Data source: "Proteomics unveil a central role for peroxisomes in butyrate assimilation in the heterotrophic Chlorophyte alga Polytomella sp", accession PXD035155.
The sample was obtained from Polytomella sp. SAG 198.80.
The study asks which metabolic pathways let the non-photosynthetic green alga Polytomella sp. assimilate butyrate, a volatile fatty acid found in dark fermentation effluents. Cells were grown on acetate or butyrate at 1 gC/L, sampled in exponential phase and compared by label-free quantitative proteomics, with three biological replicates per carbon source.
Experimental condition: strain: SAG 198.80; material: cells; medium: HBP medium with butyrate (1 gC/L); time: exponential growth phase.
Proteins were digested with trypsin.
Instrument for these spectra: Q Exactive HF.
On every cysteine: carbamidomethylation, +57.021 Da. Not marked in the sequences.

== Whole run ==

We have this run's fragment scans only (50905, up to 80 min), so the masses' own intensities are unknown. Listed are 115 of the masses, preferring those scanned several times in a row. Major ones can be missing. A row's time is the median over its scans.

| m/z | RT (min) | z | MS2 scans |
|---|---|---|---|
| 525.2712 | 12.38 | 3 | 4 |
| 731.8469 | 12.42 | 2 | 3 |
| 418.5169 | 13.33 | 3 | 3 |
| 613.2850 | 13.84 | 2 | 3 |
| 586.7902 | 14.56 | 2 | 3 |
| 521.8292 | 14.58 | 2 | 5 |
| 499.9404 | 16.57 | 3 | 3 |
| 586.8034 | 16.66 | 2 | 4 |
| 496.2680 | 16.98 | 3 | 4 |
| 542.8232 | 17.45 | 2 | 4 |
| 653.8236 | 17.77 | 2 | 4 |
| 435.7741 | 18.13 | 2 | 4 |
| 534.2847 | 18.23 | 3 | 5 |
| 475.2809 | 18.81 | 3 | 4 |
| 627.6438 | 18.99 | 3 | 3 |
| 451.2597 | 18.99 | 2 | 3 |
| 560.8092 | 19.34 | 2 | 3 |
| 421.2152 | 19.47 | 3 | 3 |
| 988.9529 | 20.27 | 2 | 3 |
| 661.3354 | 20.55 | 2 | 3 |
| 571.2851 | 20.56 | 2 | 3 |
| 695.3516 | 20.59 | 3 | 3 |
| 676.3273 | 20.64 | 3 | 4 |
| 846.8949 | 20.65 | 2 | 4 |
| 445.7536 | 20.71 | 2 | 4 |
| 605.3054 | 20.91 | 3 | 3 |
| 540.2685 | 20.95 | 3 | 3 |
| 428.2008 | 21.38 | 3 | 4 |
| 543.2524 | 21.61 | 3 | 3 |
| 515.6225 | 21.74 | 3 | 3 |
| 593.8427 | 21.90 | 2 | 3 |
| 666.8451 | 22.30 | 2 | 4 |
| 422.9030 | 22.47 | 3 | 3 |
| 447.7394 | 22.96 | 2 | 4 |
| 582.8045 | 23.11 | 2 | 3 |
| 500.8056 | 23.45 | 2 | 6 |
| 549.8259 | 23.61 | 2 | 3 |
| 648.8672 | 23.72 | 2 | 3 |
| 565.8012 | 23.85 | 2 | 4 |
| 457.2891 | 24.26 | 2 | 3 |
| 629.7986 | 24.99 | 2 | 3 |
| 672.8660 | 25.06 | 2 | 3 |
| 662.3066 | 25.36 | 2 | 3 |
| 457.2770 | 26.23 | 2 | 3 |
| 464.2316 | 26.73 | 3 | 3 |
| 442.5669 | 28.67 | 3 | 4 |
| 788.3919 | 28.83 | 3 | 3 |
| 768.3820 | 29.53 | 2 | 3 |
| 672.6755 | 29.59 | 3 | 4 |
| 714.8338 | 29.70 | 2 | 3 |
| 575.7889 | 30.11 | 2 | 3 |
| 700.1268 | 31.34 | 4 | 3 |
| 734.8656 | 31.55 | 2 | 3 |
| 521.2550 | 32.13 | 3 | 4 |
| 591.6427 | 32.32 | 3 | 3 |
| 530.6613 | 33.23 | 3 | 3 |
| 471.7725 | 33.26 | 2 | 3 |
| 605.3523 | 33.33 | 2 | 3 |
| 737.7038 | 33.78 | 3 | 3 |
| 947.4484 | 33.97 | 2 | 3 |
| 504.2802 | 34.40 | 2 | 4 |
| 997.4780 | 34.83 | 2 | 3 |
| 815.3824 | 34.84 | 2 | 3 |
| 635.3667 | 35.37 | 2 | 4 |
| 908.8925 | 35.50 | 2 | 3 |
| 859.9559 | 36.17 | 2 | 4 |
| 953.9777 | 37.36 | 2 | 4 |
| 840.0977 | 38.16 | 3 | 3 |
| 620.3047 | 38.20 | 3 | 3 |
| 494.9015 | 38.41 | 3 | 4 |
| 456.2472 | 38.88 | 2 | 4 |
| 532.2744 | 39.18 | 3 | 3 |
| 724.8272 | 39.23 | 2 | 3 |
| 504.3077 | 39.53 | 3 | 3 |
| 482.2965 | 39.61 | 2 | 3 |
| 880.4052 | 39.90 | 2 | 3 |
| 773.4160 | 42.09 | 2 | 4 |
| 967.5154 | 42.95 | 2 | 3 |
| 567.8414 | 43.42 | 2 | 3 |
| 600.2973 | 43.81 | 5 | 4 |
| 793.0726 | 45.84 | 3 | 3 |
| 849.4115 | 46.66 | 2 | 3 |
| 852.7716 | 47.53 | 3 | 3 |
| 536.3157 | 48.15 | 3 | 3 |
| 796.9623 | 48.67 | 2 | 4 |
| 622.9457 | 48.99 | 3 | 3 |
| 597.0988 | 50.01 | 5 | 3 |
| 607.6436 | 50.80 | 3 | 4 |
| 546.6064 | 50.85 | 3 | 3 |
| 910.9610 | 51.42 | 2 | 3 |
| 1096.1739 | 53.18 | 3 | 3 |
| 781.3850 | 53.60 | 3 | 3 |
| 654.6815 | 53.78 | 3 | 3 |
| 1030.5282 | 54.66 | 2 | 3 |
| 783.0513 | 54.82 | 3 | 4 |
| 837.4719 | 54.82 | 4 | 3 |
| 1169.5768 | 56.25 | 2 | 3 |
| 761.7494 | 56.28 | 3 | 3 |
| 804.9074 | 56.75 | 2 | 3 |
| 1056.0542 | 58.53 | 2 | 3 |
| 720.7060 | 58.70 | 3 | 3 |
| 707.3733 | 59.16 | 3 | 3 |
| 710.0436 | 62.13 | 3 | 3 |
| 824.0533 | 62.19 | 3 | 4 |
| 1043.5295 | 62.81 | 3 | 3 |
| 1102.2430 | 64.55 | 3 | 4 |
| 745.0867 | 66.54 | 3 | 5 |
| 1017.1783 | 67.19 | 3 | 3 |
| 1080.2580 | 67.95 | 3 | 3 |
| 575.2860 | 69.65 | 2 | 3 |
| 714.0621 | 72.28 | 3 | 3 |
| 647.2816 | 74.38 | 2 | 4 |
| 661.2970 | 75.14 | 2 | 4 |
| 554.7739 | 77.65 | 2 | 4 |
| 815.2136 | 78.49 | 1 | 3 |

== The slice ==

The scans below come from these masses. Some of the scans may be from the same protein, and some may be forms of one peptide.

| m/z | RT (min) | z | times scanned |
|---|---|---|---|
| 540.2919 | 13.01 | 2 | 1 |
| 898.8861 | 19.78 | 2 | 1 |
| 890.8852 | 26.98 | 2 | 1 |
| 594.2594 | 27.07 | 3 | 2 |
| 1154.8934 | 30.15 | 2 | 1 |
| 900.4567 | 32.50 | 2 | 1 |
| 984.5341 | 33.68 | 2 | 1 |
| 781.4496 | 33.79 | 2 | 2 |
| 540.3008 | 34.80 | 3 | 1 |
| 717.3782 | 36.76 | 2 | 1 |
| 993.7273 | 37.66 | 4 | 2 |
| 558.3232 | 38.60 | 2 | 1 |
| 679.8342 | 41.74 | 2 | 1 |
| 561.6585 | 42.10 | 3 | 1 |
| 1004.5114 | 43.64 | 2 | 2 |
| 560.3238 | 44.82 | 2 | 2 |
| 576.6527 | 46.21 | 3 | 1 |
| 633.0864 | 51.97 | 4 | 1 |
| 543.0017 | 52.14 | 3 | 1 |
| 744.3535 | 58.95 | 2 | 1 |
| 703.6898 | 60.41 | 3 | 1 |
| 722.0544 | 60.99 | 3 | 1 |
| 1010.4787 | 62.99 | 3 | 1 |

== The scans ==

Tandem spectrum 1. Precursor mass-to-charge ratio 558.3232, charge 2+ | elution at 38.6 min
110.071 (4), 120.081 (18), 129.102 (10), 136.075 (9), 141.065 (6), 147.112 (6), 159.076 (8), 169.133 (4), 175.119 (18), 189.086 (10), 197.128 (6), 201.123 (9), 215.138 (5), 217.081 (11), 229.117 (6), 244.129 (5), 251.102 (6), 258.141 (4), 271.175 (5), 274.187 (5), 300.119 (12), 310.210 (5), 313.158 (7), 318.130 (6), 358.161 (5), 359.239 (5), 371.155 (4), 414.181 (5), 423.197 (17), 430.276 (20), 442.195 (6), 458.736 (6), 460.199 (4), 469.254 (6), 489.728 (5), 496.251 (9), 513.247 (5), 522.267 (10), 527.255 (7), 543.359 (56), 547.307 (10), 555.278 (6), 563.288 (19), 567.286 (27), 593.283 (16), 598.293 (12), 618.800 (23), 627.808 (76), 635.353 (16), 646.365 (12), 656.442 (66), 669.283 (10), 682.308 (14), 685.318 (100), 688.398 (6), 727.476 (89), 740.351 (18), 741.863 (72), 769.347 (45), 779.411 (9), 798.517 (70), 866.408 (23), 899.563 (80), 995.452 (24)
Peak identities: 175.119 (y1) | 359.239 (y3) | 430.276 (y4) | 543.359 (y5) | 656.442 (y6) | 727.476 (y7) | 798.517 (y8) | 899.563 (y9) | 217.081 (b2) | 318.130 (b3) | 460.199 (b5) | 271.175 (y2-NH3) | 300.119 (b3-H2O) | 371.155 (b4-H2O) | 442.195 (b5-H2O) | 555.278 (b6-H2O) | 189.086 (a2) | 244.129 (internal TAA)
First choice: SETAAILAALR - high, 99%
Source protein: Brr2 N-terminal helicase PWI domain-containing protein (PPAR00522_LOCUS352, A0A7S0ULZ0, Polytomella parva)

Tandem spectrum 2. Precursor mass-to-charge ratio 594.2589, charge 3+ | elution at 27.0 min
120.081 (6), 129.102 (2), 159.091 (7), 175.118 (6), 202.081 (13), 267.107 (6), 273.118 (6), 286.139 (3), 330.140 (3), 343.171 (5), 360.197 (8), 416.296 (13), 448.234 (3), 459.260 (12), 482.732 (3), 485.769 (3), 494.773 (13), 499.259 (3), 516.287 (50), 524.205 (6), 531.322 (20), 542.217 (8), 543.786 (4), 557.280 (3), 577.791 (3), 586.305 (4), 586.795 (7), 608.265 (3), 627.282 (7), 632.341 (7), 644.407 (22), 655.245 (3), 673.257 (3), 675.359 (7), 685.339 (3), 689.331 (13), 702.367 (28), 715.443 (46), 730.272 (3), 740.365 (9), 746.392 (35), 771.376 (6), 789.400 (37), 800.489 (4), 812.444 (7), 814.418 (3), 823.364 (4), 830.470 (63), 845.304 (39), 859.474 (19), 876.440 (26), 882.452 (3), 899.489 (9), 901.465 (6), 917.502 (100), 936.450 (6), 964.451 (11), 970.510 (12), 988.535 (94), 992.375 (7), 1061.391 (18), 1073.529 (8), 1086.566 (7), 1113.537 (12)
Peak identities: 175.118 (y1) | 360.197 (y3) | 459.260 (y4) | 516.287 (y5) | 702.367 (y6) | 789.400 (y7) | 267.107 (b2) | 542.217 (b5) | 673.257 (b6) | 730.272 (b7) | 845.304 (b8) | 992.375 (b9) | 343.171 (y3-NH3) | 499.259 (y5-NH3) | 685.339 (y6-NH3) | 771.376 (y7-H2O) | 524.205 (b5-H2O) | 655.245 (b6-H2O) | 1061.391 (b10-H2O) | 120.081 (imm. F) | 159.091 (imm. W)
First choice: HETSSMGDFSWGVANR - high, 99%
Source protein: Glutamine synthetase (PPAR00522_LOCUS9439, A0A7S0YJ23, Polytomella parva)

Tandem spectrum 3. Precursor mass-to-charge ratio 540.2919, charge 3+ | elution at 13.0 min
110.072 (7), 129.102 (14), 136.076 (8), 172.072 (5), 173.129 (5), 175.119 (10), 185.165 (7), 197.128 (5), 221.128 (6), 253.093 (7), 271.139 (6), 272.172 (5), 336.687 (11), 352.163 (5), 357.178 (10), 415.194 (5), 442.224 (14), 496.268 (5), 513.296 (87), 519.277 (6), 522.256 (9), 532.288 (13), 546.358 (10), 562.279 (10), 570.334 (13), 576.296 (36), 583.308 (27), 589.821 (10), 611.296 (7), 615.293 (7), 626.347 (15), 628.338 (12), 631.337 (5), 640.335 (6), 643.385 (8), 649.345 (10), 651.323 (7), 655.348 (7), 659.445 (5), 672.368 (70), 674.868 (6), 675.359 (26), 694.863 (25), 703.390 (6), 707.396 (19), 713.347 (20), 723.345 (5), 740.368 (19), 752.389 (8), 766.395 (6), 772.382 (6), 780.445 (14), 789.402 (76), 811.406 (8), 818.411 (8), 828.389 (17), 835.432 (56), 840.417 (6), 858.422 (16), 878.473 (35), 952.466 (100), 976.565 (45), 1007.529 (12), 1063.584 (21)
Peak identities: 175.119 (y1) | 643.385 (y5) | 780.445 (y6) | 976.565 (y8) | 1063.584 (y9) | 626.347 (y11²⁺) | 674.868 (y12²⁺) | 172.072 (b2) | 271.139 (b3) | 110.072 (imm. H)
First choice: NGVPTSSPVHQQLVR - fairly high, 90%
Source protein: MI domain-containing protein (PPAR00522_LOCUS18291, A0A7S0VHJ9, Polytomella parva)

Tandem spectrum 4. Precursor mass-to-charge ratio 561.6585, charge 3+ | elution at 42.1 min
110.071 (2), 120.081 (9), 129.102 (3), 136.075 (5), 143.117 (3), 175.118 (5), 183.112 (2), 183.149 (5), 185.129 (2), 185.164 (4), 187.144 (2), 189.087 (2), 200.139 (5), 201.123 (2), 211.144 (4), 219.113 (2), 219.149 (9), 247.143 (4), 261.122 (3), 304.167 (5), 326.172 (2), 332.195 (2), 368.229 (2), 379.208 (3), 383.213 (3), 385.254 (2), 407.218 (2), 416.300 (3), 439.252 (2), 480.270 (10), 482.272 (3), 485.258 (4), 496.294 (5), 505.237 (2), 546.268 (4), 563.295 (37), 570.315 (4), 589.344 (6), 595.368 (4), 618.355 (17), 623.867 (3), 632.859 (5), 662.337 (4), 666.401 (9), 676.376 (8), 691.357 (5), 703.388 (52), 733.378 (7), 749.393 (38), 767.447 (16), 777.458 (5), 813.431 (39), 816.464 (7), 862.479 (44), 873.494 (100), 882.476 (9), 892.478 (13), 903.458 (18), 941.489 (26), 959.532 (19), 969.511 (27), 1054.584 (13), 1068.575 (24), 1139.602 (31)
Peak identities: 175.118 (y1) | 666.401 (y5) | 767.447 (y6) | 882.476 (y7) | 969.511 (y8) | 485.258 (y8²⁺) | 1068.575 (y9) | 1139.602 (y10) | 570.315 (y10²⁺) | 185.164 (a2) | 332.195 (internal FAI) | 379.208 (internal HLQ) | 110.071 (imm. H) | 120.081 (imm. F)
First choice: IVFAIAVSDTHLQLR - high, 99%
Source protein: Ribosome production factor 2 homolog (PPAR00522_LOCUS14616, A0A7S0V4Q9, Polytomella parva)

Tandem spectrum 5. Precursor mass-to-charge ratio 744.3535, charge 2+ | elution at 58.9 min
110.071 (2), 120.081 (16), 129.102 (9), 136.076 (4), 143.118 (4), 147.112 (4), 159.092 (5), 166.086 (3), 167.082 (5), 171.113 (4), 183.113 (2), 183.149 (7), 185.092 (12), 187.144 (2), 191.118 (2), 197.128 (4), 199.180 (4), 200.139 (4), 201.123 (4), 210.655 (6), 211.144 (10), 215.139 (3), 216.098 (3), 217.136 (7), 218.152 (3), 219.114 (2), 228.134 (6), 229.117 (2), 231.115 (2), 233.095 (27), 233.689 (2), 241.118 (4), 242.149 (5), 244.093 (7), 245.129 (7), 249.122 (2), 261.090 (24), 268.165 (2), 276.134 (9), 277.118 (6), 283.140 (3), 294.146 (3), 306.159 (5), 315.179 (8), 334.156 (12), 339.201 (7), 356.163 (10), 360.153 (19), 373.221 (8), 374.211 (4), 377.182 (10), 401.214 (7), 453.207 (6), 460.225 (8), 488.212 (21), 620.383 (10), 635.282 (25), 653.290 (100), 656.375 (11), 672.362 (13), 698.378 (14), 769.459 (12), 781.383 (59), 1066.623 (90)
Peak identities: 166.086 (y1) | 294.146 (y2) | 653.290 (y5) | 781.383 (y6) | 261.090 (b2) | 276.134 (y2-H2O) | 277.118 (y2-NH3) | 635.282 (y5-H2O) | 356.163 (b3-H2O) | 233.095 (a2) | 360.153 (internal PFD) | 373.221 (internal KPF) | 488.212 (internal PFDQ) | 120.081 (imm. F) | 159.092 (imm. W)
First choice: EMIFWKPFDQF - medium, 65%
Source protein: Anaphase-promoting complex subunit 4 WD40 domain-containing protein (PPAR00522_LOCUS19662, A0A7S0VRF7, Polytomella parva), if the peptide is right

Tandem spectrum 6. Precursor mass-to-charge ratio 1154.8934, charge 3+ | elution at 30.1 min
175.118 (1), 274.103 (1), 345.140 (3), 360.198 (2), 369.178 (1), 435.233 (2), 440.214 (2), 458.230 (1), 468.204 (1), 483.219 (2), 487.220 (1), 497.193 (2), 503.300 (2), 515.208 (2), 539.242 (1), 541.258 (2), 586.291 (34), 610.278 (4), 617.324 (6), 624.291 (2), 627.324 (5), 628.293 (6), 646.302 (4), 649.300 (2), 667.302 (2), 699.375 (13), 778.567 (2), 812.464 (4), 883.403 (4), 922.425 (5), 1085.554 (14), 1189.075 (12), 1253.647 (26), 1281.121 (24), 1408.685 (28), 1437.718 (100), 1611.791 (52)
Peak identities: 175.118 (y1) | 360.198 (y3) | 586.291 (y5) | 699.375 (y6) | 812.464 (y7) | 1085.554 (y10) | 1253.647 (y12) | 627.324 (y12²⁺) | 1437.718 (y14) | 1611.791 (y16) | 1189.075 (y24²⁺) | 1281.121 (y26²⁺) | 1408.685 (y29²⁺) | 274.103 (b3) | 345.140 (b4) | 646.302 (b7) | 515.208 (b6-H2O) | 628.293 (b7-H2O) | 883.403 (b10-H2O) | 369.178 (internal PSPS) | 440.214 (internal PSAPS) | 483.219 (internal PSPNS)
First choice: SDAASTLPSAPSPSPNSPSVSSPSPAGSEILPEGQR picked at isotope +1 - fairly high, 90%
Source protein: Uncharacterized protein (PPAR00522_LOCUS13961, A0A7S0YJ41, Polytomella parva)

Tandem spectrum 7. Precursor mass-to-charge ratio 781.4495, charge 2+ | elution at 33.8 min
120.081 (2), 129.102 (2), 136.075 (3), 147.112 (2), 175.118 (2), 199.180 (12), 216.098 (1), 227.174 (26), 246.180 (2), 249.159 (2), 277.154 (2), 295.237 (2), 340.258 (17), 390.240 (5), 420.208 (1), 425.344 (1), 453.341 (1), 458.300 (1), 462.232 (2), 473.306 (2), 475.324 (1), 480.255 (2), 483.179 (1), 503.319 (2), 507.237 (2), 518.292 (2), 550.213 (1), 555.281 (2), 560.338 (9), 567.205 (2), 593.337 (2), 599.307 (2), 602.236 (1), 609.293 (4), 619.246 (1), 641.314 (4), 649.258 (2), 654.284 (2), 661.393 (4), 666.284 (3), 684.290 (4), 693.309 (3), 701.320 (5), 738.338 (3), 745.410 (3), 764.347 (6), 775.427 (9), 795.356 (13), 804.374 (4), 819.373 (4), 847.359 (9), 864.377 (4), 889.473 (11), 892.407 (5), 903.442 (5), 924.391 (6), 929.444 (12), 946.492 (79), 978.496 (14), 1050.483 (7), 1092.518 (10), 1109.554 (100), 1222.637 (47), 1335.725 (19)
Peak identities: 147.112 (y1) | 246.180 (y2) | 473.306 (y4) | 560.338 (y5) | 775.427 (y7) | 889.473 (y8) | 946.492 (y9) | 1109.554 (y10) | 555.281 (y10²⁺) | 1222.637 (y11) | 1335.725 (y12) | 227.174 (b2) | 340.258 (b3) | 453.341 (b4) | 129.102 (y1-H2O) | 1092.518 (y10-NH3) | 199.180 (a2) | 425.344 (a4) | 216.098 (internal NT) | 249.159 (internal LY-CO) | 277.154 (internal LY) | 390.240 (internal LLY) | 503.319 (internal LLLY) | 136.075 (imm. Y)
First choice: ILLLYGNNTSQVVK - high, 99%
Source protein: Ribosome production factor 2 homolog (PPAR00522_LOCUS14616, A0A7S0V4Q9, Polytomella parva)

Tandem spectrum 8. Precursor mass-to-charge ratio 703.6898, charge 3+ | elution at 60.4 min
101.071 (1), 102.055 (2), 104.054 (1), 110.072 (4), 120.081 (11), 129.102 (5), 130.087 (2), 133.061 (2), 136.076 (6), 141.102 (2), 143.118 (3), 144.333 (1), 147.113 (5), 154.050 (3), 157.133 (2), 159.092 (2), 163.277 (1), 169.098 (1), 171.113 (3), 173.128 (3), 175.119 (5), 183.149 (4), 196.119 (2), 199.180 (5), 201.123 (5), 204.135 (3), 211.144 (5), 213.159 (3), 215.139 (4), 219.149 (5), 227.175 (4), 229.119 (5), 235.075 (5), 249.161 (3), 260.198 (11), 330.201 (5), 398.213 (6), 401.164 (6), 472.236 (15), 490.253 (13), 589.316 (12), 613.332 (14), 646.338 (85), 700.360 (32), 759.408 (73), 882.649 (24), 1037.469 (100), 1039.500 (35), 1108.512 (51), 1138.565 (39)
Peak identities: 147.113 (y1) | 260.198 (y2) | 490.253 (y4) | 589.316 (y5) | 646.338 (y6) | 1037.469 (b8) | 1108.512 (b9) | 129.102 (y1-H2O) | 130.087 (y1-NH3) | 472.236 (y4-H2O) | 219.149 (a2) | 143.118 (internal LG-CO) | 171.113 (internal LG) | 201.123 (internal DL-CO) | 229.119 (internal DL) | 102.055 (imm. E) | 110.072 (imm. H) | 120.081 (imm. F) | 136.076 (imm. Y)
First choice: VFDFHLYDALELGVDDLK - fairly high, 90%
Source protein: Ribosome production factor 2 homolog (PPAR00522_LOCUS14616, A0A7S0V4Q9, Polytomella parva)

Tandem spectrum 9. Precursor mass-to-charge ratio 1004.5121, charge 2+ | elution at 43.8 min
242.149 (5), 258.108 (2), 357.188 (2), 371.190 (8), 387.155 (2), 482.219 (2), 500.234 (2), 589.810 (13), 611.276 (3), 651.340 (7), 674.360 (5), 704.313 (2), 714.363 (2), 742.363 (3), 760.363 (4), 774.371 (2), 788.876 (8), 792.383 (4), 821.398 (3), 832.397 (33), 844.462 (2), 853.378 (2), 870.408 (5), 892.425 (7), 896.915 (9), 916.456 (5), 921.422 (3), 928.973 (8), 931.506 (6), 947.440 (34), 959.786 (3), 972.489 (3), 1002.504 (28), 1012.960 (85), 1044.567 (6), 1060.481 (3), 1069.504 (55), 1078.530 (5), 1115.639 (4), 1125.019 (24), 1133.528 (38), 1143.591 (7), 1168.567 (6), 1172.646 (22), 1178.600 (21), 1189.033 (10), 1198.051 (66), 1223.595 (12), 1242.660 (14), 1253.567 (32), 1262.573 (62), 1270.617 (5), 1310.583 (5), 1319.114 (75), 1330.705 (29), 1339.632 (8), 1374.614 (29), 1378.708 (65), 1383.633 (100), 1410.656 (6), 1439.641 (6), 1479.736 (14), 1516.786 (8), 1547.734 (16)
Peak identities: 844.462 (y7) | 931.506 (y8) | 1044.567 (y9) | 1115.639 (y10) | 1172.646 (y11) | 1330.705 (y13) | 1516.786 (y14) | 714.363 (y6-NH3)
First choice: LTDCWSAGALSLQEVEVK picked at isotope +2 - low, 45%
Source protein: MI domain-containing protein (PPAR00522_LOCUS18291, A0A7S0VHJ9, Polytomella parva), if the peptide is right

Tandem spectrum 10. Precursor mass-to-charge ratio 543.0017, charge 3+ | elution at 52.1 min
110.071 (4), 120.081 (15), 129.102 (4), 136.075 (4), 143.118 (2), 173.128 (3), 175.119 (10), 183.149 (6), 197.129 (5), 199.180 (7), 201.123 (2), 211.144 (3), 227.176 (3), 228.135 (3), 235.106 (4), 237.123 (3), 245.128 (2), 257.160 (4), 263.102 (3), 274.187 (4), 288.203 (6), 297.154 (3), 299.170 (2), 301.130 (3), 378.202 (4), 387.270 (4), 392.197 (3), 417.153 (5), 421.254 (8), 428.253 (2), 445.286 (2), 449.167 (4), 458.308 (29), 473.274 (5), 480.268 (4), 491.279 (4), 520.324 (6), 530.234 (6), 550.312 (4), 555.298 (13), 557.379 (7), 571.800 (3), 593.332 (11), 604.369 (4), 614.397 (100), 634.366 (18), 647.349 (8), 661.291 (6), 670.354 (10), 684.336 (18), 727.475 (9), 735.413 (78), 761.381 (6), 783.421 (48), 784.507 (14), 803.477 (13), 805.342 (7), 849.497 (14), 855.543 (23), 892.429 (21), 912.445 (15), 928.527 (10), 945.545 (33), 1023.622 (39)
Peak identities: 175.119 (y1) | 274.187 (y2) | 387.270 (y3) | 458.308 (y4) | 557.379 (y5) | 614.397 (y6) | 727.475 (y7) | 784.507 (y8) | 855.543 (y9) | 1023.622 (y11) | 227.176 (b2) | 491.279 (b4) | 604.369 (b5) | 257.160 (y2-NH3) | 473.274 (b4-H2O) | 199.180 (a2) | 228.135 (internal GLG) | 297.154 (internal PAAG) | 299.170 (internal AGLG) | 378.202 (internal LTY) | 136.075 (imm. Y)
First choice: ILTYLPAAGLGVAIVR - high, 99%
Source protein: MI domain-containing protein (PPAR00522_LOCUS18291, A0A7S0VHJ9, Polytomella parva)

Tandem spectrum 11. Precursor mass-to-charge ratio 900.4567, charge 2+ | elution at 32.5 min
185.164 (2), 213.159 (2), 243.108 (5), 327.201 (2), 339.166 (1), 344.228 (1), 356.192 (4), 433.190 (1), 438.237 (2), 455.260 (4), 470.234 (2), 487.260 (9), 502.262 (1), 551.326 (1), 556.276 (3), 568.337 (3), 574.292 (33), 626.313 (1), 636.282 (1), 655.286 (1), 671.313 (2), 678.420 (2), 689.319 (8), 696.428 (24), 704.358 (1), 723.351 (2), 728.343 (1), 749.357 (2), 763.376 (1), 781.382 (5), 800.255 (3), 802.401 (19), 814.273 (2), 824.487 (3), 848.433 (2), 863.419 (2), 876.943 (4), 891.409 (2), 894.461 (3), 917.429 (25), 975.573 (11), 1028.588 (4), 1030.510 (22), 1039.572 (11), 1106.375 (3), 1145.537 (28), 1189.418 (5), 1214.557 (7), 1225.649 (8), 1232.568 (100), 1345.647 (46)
Peak identities: 487.260 (y5) | 574.292 (y6) | 689.319 (y7) | 802.401 (y8) | 917.429 (y9) | 1030.510 (y10) | 1145.537 (y11) | 1232.568 (y12) | 1345.647 (y13) | 213.159 (b2) | 327.201 (b3) | 455.260 (b4) | 568.337 (b5) | 470.234 (y5-NH3) | 556.276 (y6-H2O) | 671.313 (y7-H2O) | 1214.557 (y12-H2O) | 438.237 (b4-NH3) | 185.164 (a2) | 243.108 (internal NQ) | 356.192 (internal INQ)
First choice: VINQLSDLDLDSPGASR - high, 99%
Source protein: MI domain-containing protein (PPAR00522_LOCUS18291, A0A7S0VHJ9, Polytomella parva)

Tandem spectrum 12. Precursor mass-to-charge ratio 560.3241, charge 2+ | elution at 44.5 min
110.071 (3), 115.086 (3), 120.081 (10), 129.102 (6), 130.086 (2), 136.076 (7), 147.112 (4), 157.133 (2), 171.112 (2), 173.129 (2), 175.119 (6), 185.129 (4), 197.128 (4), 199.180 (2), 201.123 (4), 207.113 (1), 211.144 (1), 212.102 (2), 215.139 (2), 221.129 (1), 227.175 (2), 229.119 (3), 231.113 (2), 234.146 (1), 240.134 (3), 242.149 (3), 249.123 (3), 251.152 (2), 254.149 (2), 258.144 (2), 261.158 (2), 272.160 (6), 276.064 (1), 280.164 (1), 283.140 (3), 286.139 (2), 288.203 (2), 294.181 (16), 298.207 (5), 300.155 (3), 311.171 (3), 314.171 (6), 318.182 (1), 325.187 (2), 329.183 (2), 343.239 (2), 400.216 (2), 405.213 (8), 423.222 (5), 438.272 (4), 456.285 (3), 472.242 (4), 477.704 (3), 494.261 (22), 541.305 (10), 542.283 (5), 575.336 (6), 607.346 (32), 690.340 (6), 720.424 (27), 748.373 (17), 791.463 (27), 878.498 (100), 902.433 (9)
Peak identities: 147.112 (y1) | 294.181 (y2) | 423.222 (y3) | 494.261 (y4) | 607.346 (y5) | 720.424 (y6) | 791.463 (y7) | 878.498 (y8) | 242.149 (b3) | 329.183 (b4) | 400.216 (b5) | 129.102 (y1-H2O) | 130.086 (y1-NH3) | 405.213 (y3-H2O) | 311.171 (b4-H2O) | 115.086 (a2) | 157.133 (internal AI-CO) | 171.112 (internal AV) | 185.129 (internal AI) | 199.180 (internal IL-CO) | 227.175 (internal IL) | 240.134 (internal AVS-H2O) | 254.149 (internal SAI-H2O) | 258.144 (internal AVS) | 272.160 (internal SAI) | 314.171 (internal LAE) | 120.081 (imm. F)
First choice: AAVSAILAEFK - high, 99%
Source protein: MI domain-containing protein (PPAR00522_LOCUS18291, A0A7S0VHJ9, Polytomella parva)

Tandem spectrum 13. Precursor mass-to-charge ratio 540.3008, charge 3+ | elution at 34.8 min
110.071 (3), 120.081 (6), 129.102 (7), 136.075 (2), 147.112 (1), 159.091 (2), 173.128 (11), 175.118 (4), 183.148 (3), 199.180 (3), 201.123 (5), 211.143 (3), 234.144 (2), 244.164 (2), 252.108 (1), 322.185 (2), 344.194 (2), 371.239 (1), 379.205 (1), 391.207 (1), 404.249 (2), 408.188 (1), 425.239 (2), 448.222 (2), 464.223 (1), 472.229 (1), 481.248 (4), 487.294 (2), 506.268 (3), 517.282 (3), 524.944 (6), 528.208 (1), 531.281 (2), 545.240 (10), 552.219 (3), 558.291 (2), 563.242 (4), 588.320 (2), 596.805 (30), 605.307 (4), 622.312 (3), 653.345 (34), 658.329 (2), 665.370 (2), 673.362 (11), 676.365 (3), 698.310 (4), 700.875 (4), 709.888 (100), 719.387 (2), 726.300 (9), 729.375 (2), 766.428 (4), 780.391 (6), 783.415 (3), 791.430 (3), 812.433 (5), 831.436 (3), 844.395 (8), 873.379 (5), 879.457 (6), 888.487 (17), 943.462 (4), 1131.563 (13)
Peak identities: 175.118 (y1) | 487.294 (y4) | 673.362 (y6) | 596.805 (y10²⁺) | 653.345 (y11²⁺) | 709.888 (y12²⁺) | 766.428 (y13²⁺) | 201.123 (b2) | 812.433 (y7-NH3) | 558.291 (b10-NH3²⁺) | 622.312 (b11-NH3²⁺) | 173.128 (a2) | 120.081 (imm. F)
First choice: SILLDTFRGEQALR - high, 99%
Source protein: Ribosome production factor 2 homolog (PPAR00522_LOCUS14616, A0A7S0V4Q9, Polytomella parva)
Likely also present: FGDKDYFKPLVDAIHNM(+15.99)K, 4+, precursor 539.27. Ions: 147.112 (y1) | 408.188 (y3) | 563.242 (b5) | 658.329 (y5) | 844.395 (y7) | 873.379 (b7) | 943.462 (y8)

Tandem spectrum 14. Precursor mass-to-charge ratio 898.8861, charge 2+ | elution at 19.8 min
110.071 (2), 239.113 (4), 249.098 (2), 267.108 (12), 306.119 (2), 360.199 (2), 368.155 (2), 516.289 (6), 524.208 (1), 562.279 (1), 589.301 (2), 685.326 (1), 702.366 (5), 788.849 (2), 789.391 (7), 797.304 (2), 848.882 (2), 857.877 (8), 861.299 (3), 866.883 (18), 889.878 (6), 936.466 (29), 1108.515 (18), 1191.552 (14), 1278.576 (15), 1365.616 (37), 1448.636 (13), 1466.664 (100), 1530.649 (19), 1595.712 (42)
Compared with scan 2, this peptide measures about 16.00 Da heavier. The peaks in common include scan 2's b2, y3, y5, y6 and y7. Shifted by that mass: that scan's b8 to 861.299.
Peak identities: 360.199 (y3) | 516.289 (y5) | 702.366 (y6) | 789.391 (y7) | 936.466 (y8) | 1108.515 (y10) | 1530.649 (y14) | 267.108 (b2) | 368.155 (b3) | 861.299 (b8) | 1191.552 (y11-CH4SO) | 1278.576 (y12-CH4SO) | 1365.616 (y13-CH4SO) | 1466.664 (y14-CH4SO) | 1595.712 (y15-CH4SO) | 249.098 (b2-H2O) | 524.208 (b5-H2O) | 797.304 (b8-CH4SO) | 239.113 (a2) | 866.883 (precursor-CH4SO²⁺) | 889.878 (precursor-H2O²⁺) | 110.071 (imm. H)
First choice: HETSSM(+15.99)GDFSWGVANR - high, 99%
Source protein: Glutamine synthetase (PPAR00522_LOCUS9439, A0A7S0YJ23, Polytomella parva)

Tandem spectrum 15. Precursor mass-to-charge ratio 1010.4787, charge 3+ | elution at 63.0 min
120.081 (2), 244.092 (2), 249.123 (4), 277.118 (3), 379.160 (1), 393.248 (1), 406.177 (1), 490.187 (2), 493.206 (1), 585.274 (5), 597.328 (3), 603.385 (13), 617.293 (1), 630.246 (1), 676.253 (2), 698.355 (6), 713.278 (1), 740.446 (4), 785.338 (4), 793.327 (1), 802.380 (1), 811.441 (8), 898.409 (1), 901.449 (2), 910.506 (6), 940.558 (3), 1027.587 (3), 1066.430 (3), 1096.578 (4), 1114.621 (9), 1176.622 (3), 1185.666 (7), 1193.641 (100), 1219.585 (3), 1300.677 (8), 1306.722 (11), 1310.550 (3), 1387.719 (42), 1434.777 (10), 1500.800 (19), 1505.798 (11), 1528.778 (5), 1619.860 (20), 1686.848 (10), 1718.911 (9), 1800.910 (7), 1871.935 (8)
Peak identities: 393.248 (y3) | 603.385 (y5) | 740.446 (y6) | 940.558 (y8) | 1027.587 (y9) | 1114.621 (y10) | 1185.666 (y11) | 1300.677 (y12) | 1387.719 (y13) | 1500.800 (y14) | 1800.910 (y16) | 1871.935 (y17) | 277.118 (b2) | 713.278 (b6) | 406.177 (b3-H2O) | 493.206 (b4-H2O) | 249.123 (a2) | 120.081 (imm. F)
First choice: EFFSSDSGSDVANWLSDASSSLHPLFVK - high, 99%
Source protein: MI domain-containing protein (PPAR00522_LOCUS18291, A0A7S0VHJ9, Polytomella parva)

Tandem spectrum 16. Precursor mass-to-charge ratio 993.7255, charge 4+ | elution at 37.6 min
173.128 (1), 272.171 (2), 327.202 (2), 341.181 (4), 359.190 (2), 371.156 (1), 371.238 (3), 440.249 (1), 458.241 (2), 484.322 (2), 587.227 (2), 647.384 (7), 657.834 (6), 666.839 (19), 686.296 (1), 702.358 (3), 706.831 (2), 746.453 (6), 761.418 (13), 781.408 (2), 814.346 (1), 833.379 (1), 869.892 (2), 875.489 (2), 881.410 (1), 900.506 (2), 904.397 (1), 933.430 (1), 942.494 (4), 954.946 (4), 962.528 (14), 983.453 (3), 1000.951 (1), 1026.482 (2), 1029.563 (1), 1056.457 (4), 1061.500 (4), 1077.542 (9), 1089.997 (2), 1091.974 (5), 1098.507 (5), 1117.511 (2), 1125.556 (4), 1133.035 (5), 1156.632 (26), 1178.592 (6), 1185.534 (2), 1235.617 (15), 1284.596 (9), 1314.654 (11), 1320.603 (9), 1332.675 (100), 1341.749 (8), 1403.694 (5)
Peak identities: 272.171 (y2) | 371.238 (y3) | 484.322 (y4) | 647.384 (y5) | 746.453 (y6) | 875.489 (y7) | 962.528 (y8) | 1077.542 (y9) | 1178.592 (y10) | 1235.617 (y11) | 1332.675 (y12) | 666.839 (y12²⁺) | 1403.694 (y13) | 702.358 (y13²⁺) | 359.190 (b4) | 1125.556 (b11) | 1320.603 (b25²⁺) | 1314.654 (y12-H2O) | 657.834 (y12-H2O²⁺) | 341.181 (b4-H2O) | 440.249 (b5-H2O) | 173.128 (a2) | 327.202 (internal PTK) | 371.156 (internal PGTD) | 587.227 (internal PGTDSE)
First choice: TVSAVPTKPEDLPNWNYDGSSTGQAPGTDSEVYLVPR with an aluminium ion in place of three protons (+23.958 Da) (unlocalised) - low, 40%
Source protein: Glutamine synthetase (PPAR00522_LOCUS9439, A0A7S0YJ23, Polytomella parva), if the peptide is right

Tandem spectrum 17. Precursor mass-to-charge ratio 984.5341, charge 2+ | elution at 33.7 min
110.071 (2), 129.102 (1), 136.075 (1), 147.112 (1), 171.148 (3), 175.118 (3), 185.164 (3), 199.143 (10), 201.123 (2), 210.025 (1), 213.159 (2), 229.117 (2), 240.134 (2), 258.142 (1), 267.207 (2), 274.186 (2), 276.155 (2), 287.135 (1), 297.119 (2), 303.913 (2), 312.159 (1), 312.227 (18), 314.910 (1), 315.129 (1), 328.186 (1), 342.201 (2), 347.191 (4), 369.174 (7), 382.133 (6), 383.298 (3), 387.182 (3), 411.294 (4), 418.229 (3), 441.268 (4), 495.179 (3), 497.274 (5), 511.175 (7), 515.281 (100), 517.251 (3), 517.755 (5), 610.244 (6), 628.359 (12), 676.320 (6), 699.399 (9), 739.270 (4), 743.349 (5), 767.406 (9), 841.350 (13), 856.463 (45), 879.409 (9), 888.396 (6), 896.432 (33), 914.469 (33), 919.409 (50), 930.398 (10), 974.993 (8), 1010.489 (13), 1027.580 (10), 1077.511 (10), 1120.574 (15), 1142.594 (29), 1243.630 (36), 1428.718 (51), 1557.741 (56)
Peak identities: 147.112 (y1) | 276.155 (y2) | 347.191 (y3) | 418.229 (y4) | 515.281 (y5) | 628.359 (y6) | 699.399 (y7) | 1027.580 (y10) | 1142.594 (y11) | 1243.630 (y12) | 1428.718 (y14) | 1557.741 (y15) | 199.143 (b2) | 312.227 (b3) | 411.294 (b4) | 129.102 (y1-H2O) | 258.142 (y2-H2O) | 497.274 (y5-H2O) | 171.148 (a2) | 383.298 (a4) | 185.164 (internal VL-CO) | 201.123 (internal LS) | 213.159 (internal VL) | 229.117 (internal VE) | 240.134 (internal PAA) | 287.135 (internal GQT) | 297.119 (internal EGQ-H2O) | 315.129 (internal EGQ) | 342.201 (internal LVE) | 369.174 (internal PAAE) | 441.268 (internal VLVE)
First choice: VVLVEGQTDLSQALPAAEK - high, 99%
Source protein: Endonuclease (PPAR00522_LOCUS13014, A0A7S0V101, Polytomella parva)

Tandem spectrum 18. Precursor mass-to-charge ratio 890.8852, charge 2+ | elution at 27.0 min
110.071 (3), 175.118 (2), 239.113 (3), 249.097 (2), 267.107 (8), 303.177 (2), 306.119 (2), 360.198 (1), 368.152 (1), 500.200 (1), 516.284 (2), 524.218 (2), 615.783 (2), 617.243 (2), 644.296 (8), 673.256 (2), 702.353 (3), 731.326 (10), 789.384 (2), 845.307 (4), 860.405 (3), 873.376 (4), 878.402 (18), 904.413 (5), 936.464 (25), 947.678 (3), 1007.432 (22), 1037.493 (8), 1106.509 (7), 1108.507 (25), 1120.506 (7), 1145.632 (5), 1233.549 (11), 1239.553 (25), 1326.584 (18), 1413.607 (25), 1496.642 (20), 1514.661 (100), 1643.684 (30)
Same neutral mass as scan 2, at another charge and at about the same time. Recurring here: scan 2's b2, b6, b8, y1, y3 and y5.
Peak identities: 175.118 (y1) | 360.198 (y3) | 516.284 (y5) | 936.464 (y8) | 1108.507 (y10) | 1239.553 (y11) | 1326.584 (y12) | 1413.607 (y13) | 1514.661 (y14) | 1643.684 (y15) | 267.107 (b2) | 368.152 (b3) | 673.256 (b6) | 845.307 (b8) | 1496.642 (y14-H2O) | 249.097 (b2-H2O) | 239.113 (a2) | 110.071 (imm. H)
First choice: HETSSMGDFSWGVANR - high, 99%
Source protein: Glutamine synthetase (PPAR00522_LOCUS9439, A0A7S0YJ23, Polytomella parva)

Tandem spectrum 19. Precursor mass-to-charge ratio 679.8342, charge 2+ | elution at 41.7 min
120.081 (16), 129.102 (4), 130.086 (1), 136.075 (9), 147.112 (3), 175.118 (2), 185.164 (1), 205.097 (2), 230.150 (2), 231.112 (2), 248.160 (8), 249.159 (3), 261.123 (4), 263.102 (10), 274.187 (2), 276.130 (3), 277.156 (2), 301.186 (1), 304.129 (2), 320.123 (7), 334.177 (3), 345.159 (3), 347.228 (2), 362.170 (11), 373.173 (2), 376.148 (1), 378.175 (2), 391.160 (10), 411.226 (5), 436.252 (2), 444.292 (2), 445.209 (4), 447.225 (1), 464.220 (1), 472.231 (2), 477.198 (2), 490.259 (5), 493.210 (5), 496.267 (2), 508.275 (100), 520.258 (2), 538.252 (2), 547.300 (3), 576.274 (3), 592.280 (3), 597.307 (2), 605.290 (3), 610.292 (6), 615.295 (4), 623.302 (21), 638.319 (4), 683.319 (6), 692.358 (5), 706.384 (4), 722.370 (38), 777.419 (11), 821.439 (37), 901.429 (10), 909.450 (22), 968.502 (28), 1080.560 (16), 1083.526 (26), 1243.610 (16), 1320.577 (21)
Peak identities: 147.112 (y1) | 248.160 (y2) | 411.226 (y3) | 508.275 (y4) | 623.302 (y5) | 722.370 (y6) | 821.439 (y7) | 968.502 (y8) | 1083.526 (y9) | 276.130 (b3) | 391.160 (b4) | 129.102 (y1-H2O) | 130.086 (y1-NH3) | 230.150 (y2-H2O) | 490.259 (y4-H2O) | 605.290 (y5-H2O) | 205.097 (internal GF) | 261.123 (internal PY) | 263.102 (internal FD) | 320.123 (internal GFD) | 362.170 (internal DFV) | 376.148 (internal DPY) | 477.198 (internal DPYT) | 120.081 (imm. F) | 136.075 (imm. Y)
First choice: AGFDFVVDPYTK - high, 99%
Source protein: Uncharacterized protein (PPAR00522_LOCUS1152, A0A7S0UJV7, Polytomella parva)

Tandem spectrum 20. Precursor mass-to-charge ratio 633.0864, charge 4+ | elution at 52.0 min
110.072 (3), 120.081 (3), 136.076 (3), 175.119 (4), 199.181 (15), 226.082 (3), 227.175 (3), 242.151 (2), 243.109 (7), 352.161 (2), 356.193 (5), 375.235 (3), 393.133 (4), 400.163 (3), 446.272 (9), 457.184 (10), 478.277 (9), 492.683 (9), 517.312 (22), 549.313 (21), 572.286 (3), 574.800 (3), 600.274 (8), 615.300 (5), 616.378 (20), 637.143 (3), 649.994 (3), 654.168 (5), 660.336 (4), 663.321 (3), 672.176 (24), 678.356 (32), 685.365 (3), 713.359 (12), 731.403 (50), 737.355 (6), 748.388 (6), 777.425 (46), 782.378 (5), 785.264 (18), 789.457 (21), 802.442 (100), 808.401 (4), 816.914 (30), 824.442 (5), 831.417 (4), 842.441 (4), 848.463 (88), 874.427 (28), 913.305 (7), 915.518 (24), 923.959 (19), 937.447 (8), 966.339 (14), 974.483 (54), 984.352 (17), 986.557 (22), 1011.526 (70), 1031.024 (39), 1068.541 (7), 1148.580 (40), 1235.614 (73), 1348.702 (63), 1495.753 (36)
Peak identities: 175.119 (y1) | 478.277 (y4) | 549.313 (y5) | 678.356 (y6) | 777.425 (y7) | 848.463 (y8) | 1011.526 (y9) | 1148.580 (y10) | 574.800 (y10²⁺) | 1235.614 (y11) | 1348.702 (y12) | 1495.753 (y13) | 748.388 (y13²⁺) | 816.914 (y14²⁺) | 874.427 (y15²⁺) | 923.959 (y16²⁺) | 974.483 (y17²⁺) | 649.994 (y17³⁺) | 1031.024 (y18²⁺) | 227.175 (b2) | 660.336 (y6-H2O) | 808.401 (y14-NH3²⁺) | 199.181 (a2) | 242.151 (internal QL) | 243.109 (internal NQ) | 352.161 (internal VDH) | 356.193 (internal INQ) | 400.163 (internal DHF) | 110.072 (imm. H) | 120.081 (imm. F) | 136.076 (imm. Y)
First choice: LINQLTVDHFLSHYAVEAGFVR - high, 99%
Source protein: MI domain-containing protein (PPAR00522_LOCUS18291, A0A7S0VHJ9, Polytomella parva)

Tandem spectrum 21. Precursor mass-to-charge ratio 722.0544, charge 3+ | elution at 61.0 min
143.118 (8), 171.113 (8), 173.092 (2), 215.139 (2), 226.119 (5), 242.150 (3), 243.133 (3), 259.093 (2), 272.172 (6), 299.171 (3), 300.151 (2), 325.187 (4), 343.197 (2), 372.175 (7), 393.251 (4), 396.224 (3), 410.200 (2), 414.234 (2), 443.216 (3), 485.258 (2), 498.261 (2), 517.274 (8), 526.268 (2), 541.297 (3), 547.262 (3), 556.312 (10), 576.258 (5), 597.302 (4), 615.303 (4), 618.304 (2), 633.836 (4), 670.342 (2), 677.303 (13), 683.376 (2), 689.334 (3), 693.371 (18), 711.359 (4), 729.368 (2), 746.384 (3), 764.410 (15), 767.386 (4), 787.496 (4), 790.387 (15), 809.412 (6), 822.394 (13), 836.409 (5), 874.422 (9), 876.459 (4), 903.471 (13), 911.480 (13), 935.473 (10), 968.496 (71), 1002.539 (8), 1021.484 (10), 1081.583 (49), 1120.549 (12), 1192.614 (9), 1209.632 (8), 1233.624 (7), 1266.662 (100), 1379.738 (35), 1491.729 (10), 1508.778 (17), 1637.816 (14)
Peak identities: 393.251 (y3) | 556.312 (y4) | 693.371 (y5) | 764.410 (y6) | 911.480 (y7) | 968.496 (y8) | 1081.583 (y9) | 541.297 (y9²⁺) | 1209.632 (y10) | 1266.662 (y11) | 633.836 (y11²⁺) | 1379.738 (y12) | 1508.778 (y13) | 1637.816 (y14) | 171.113 (b2) | 242.150 (b3) | 343.197 (b4) | 414.234 (b5) | 1192.614 (y10-NH3) | 746.384 (y13-NH3²⁺) | 325.187 (b4-H2O) | 396.224 (b5-H2O) | 767.386 (b8-H2O) | 143.118 (a2) | 173.092 (internal AT) | 215.139 (internal LE-CO) | 243.133 (internal LE) | 259.093 (internal EE) | 299.171 (internal LGQ) | 372.175 (internal LEE) | 443.216 (internal ALEE) | 485.258 (internal LEEL) | 547.262 (internal HYFV)
First choice: AVATALEELGQLGFAHYFVK - high, 99%
Source protein: MI domain-containing protein (PPAR00522_LOCUS18291, A0A7S0VHJ9, Polytomella parva)

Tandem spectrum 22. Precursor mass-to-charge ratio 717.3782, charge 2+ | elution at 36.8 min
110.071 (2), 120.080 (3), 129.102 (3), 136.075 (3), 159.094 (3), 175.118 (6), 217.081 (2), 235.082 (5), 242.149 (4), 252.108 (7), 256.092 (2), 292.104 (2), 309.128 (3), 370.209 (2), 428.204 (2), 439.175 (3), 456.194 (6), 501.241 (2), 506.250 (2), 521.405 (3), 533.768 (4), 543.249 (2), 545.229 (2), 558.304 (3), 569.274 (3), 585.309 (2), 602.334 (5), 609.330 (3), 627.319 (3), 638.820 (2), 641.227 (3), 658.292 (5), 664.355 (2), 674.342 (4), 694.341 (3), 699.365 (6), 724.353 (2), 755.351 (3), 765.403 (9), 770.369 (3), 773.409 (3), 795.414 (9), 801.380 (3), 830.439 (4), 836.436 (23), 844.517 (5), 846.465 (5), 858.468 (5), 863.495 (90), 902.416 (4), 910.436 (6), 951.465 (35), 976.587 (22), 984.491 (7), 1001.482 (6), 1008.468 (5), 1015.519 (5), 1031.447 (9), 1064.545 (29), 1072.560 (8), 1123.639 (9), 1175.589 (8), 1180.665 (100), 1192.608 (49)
Peak identities: 175.118 (y1) | 602.334 (y4) | 765.403 (y5) | 836.436 (y6) | 951.465 (y7) | 1064.545 (y8) | 1192.608 (y9) | 242.149 (b2) | 370.209 (b3) | 585.309 (y4-NH3) | 1175.589 (y9-NH3) | 136.075 (imm. Y) | 159.094 (imm. W)
First choice: IQQIDAYWLQR - high, 99%
Source protein: Brr2 N-terminal helicase PWI domain-containing protein (PPAR00522_LOCUS352, A0A7S0ULZ0, Polytomella parva)

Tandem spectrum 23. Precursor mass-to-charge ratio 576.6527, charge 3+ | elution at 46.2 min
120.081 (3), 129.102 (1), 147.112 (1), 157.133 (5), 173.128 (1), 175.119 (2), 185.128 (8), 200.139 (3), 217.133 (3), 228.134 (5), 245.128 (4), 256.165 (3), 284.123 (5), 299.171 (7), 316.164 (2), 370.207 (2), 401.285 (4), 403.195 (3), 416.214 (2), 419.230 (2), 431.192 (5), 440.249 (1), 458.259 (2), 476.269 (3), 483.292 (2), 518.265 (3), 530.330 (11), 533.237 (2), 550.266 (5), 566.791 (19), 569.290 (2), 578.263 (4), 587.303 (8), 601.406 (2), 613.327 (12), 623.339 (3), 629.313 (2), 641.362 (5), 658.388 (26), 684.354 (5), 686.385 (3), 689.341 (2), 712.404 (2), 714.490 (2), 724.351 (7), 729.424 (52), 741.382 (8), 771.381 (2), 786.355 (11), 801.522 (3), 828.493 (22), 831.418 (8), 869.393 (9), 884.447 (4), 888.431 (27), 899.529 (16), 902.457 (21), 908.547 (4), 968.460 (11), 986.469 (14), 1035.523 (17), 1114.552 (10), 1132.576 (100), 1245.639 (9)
Peak identities: 147.112 (y1) | 476.269 (y4) | 613.327 (y5) | 741.382 (y6) | 1035.523 (y8) | 518.265 (y8²⁺) | 1132.576 (y9) | 566.791 (y9²⁺) | 623.339 (y10²⁺) | 185.128 (b2) | 256.165 (b3) | 483.292 (b5) | 129.102 (y1-H2O) | 458.259 (y4-H2O) | 157.133 (a2) | 299.171 (internal ALN) | 370.207 (internal AALN) | 786.355 (internal PFFQHE) | 120.081 (imm. F)
First choice: LAALNLPFFQHETVK - high, 98%
Source protein: MI domain-containing protein (PPAR00522_LOCUS18291, A0A7S0VHJ9, Polytomella parva)
Likely also present: TDKLEPFAVAQEIIR, 3+, precursor 577.32. Ions: 175.119 (y1) | 401.285 (y3) | 530.330 (y4) | 587.303 (b5) | 658.388 (y5) | 684.354 (b6) | 729.424 (y6) | 828.493 (y7) | 831.418 (b7) | 899.529 (y8) | 902.457 (b8)

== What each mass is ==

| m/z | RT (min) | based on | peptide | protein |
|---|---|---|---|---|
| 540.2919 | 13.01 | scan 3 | NGVPTSSPVHQQLVR | MI domain-containing protein (A0A7S0VHJ9) |
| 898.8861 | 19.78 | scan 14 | HETSSM(+15.99)GDFSWGVANR | Glutamine synthetase (A0A7S0YJ23) |
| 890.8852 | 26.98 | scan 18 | HETSSMGDFSWGVANR | Glutamine synthetase (A0A7S0YJ23) |
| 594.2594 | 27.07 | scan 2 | HETSSMGDFSWGVANR | Glutamine synthetase (A0A7S0YJ23) |
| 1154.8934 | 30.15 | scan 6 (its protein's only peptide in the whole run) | SDAASTLPSAPSPSPNSPSVSSPSPAGSEILPEGQR picked at isotope +1 | Uncharacterized protein (A0A7S0YJ41) (rests on one peptide) |
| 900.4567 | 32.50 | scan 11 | VINQLSDLDLDSPGASR | MI domain-containing protein (A0A7S0VHJ9) |
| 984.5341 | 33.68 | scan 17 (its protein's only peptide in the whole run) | VVLVEGQTDLSQALPAAEK | Endonuclease (A0A7S0V101) (rests on one peptide) |
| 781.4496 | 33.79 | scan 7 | ILLLYGNNTSQVVK | Ribosome production factor 2 homolog (A0A7S0V4Q9) |
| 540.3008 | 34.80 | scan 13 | SILLDTFRGEQALR | Ribosome production factor 2 homolog (A0A7S0V4Q9) |
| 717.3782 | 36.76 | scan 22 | IQQIDAYWLQR | Brr2 N-terminal helicase PWI domain-containing protein (A0A7S0ULZ0) |
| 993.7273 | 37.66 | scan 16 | TVSAVPTKPEDLPNWNYDGSSTGQAPGTDSEVYLVPR with an aluminium ion in place of three protons (+23.958 Da); the site is not settled (only a guess) | Glutamine synthetase (A0A7S0YJ23), if the peptide is right |
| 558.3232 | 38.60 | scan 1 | SETAAILAALR | Brr2 N-terminal helicase PWI domain-containing protein (A0A7S0ULZ0) |
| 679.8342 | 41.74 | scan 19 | AGFDFVVDPYTK | Uncharacterized protein (A0A7S0UJV7) |
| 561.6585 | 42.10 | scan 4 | IVFAIAVSDTHLQLR | Ribosome production factor 2 homolog (A0A7S0V4Q9) |
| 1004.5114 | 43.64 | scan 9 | LTDCWSAGALSLQEVEVK picked at isotope +2 (only a guess) | MI domain-containing protein (A0A7S0VHJ9), if the peptide is right |
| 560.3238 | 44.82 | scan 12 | AAVSAILAEFK | MI domain-containing protein (A0A7S0VHJ9) |
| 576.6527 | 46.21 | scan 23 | LAALNLPFFQHETVK | MI domain-containing protein (A0A7S0VHJ9) |
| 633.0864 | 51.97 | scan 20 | LINQLTVDHFLSHYAVEAGFVR | MI domain-containing protein (A0A7S0VHJ9) |
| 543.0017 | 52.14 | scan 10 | ILTYLPAAGLGVAIVR | MI domain-containing protein (A0A7S0VHJ9) |
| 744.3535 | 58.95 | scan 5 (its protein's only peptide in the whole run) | EMIFWKPFDQF (uncertain) | Anaphase-promoting complex subunit 4 WD40 domain-containing protein (A0A7S0VRF7), if the peptide is right (rests on one peptide) |
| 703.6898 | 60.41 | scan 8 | VFDFHLYDALELGVDDLK | Ribosome production factor 2 homolog (A0A7S0V4Q9) |
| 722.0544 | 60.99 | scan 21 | AVATALEELGQLGFAHYFVK | MI domain-containing protein (A0A7S0VHJ9) |
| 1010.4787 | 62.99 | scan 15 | EFFSSDSGSDVANWLSDASSSLHPLFVK | MI domain-containing protein (A0A7S0VHJ9) |

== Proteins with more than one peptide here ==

- Scans 1 and 22: 2 peptides of Brr2 N-terminal helicase PWI domain-containing protein (PPAR00522_LOCUS352, A0A7S0ULZ0, Polytomella parva). These scans cover residues 17-27 and 115-125 of its 157 residues.
- Scans 3, 10, 11, 12, 15, 20, 21 and 23: 8 peptides of MI domain-containing protein (PPAR00522_LOCUS18291, A0A7S0VHJ9, Polytomella parva). These scans cover residues 126-145, 225-239, 266-276, 288-302, 344-360, 479-506, 526-547 and 587-602 of its 873 residues. Scan 9 may belong here too.
- Scans 4, 7, 8 and 13: 4 peptides of Ribosome production factor 2 homolog (PPAR00522_LOCUS14616, A0A7S0V4Q9, Polytomella parva). These scans cover residues 52-65, 130-147, 185-198 and 207-221 of its 336 residues.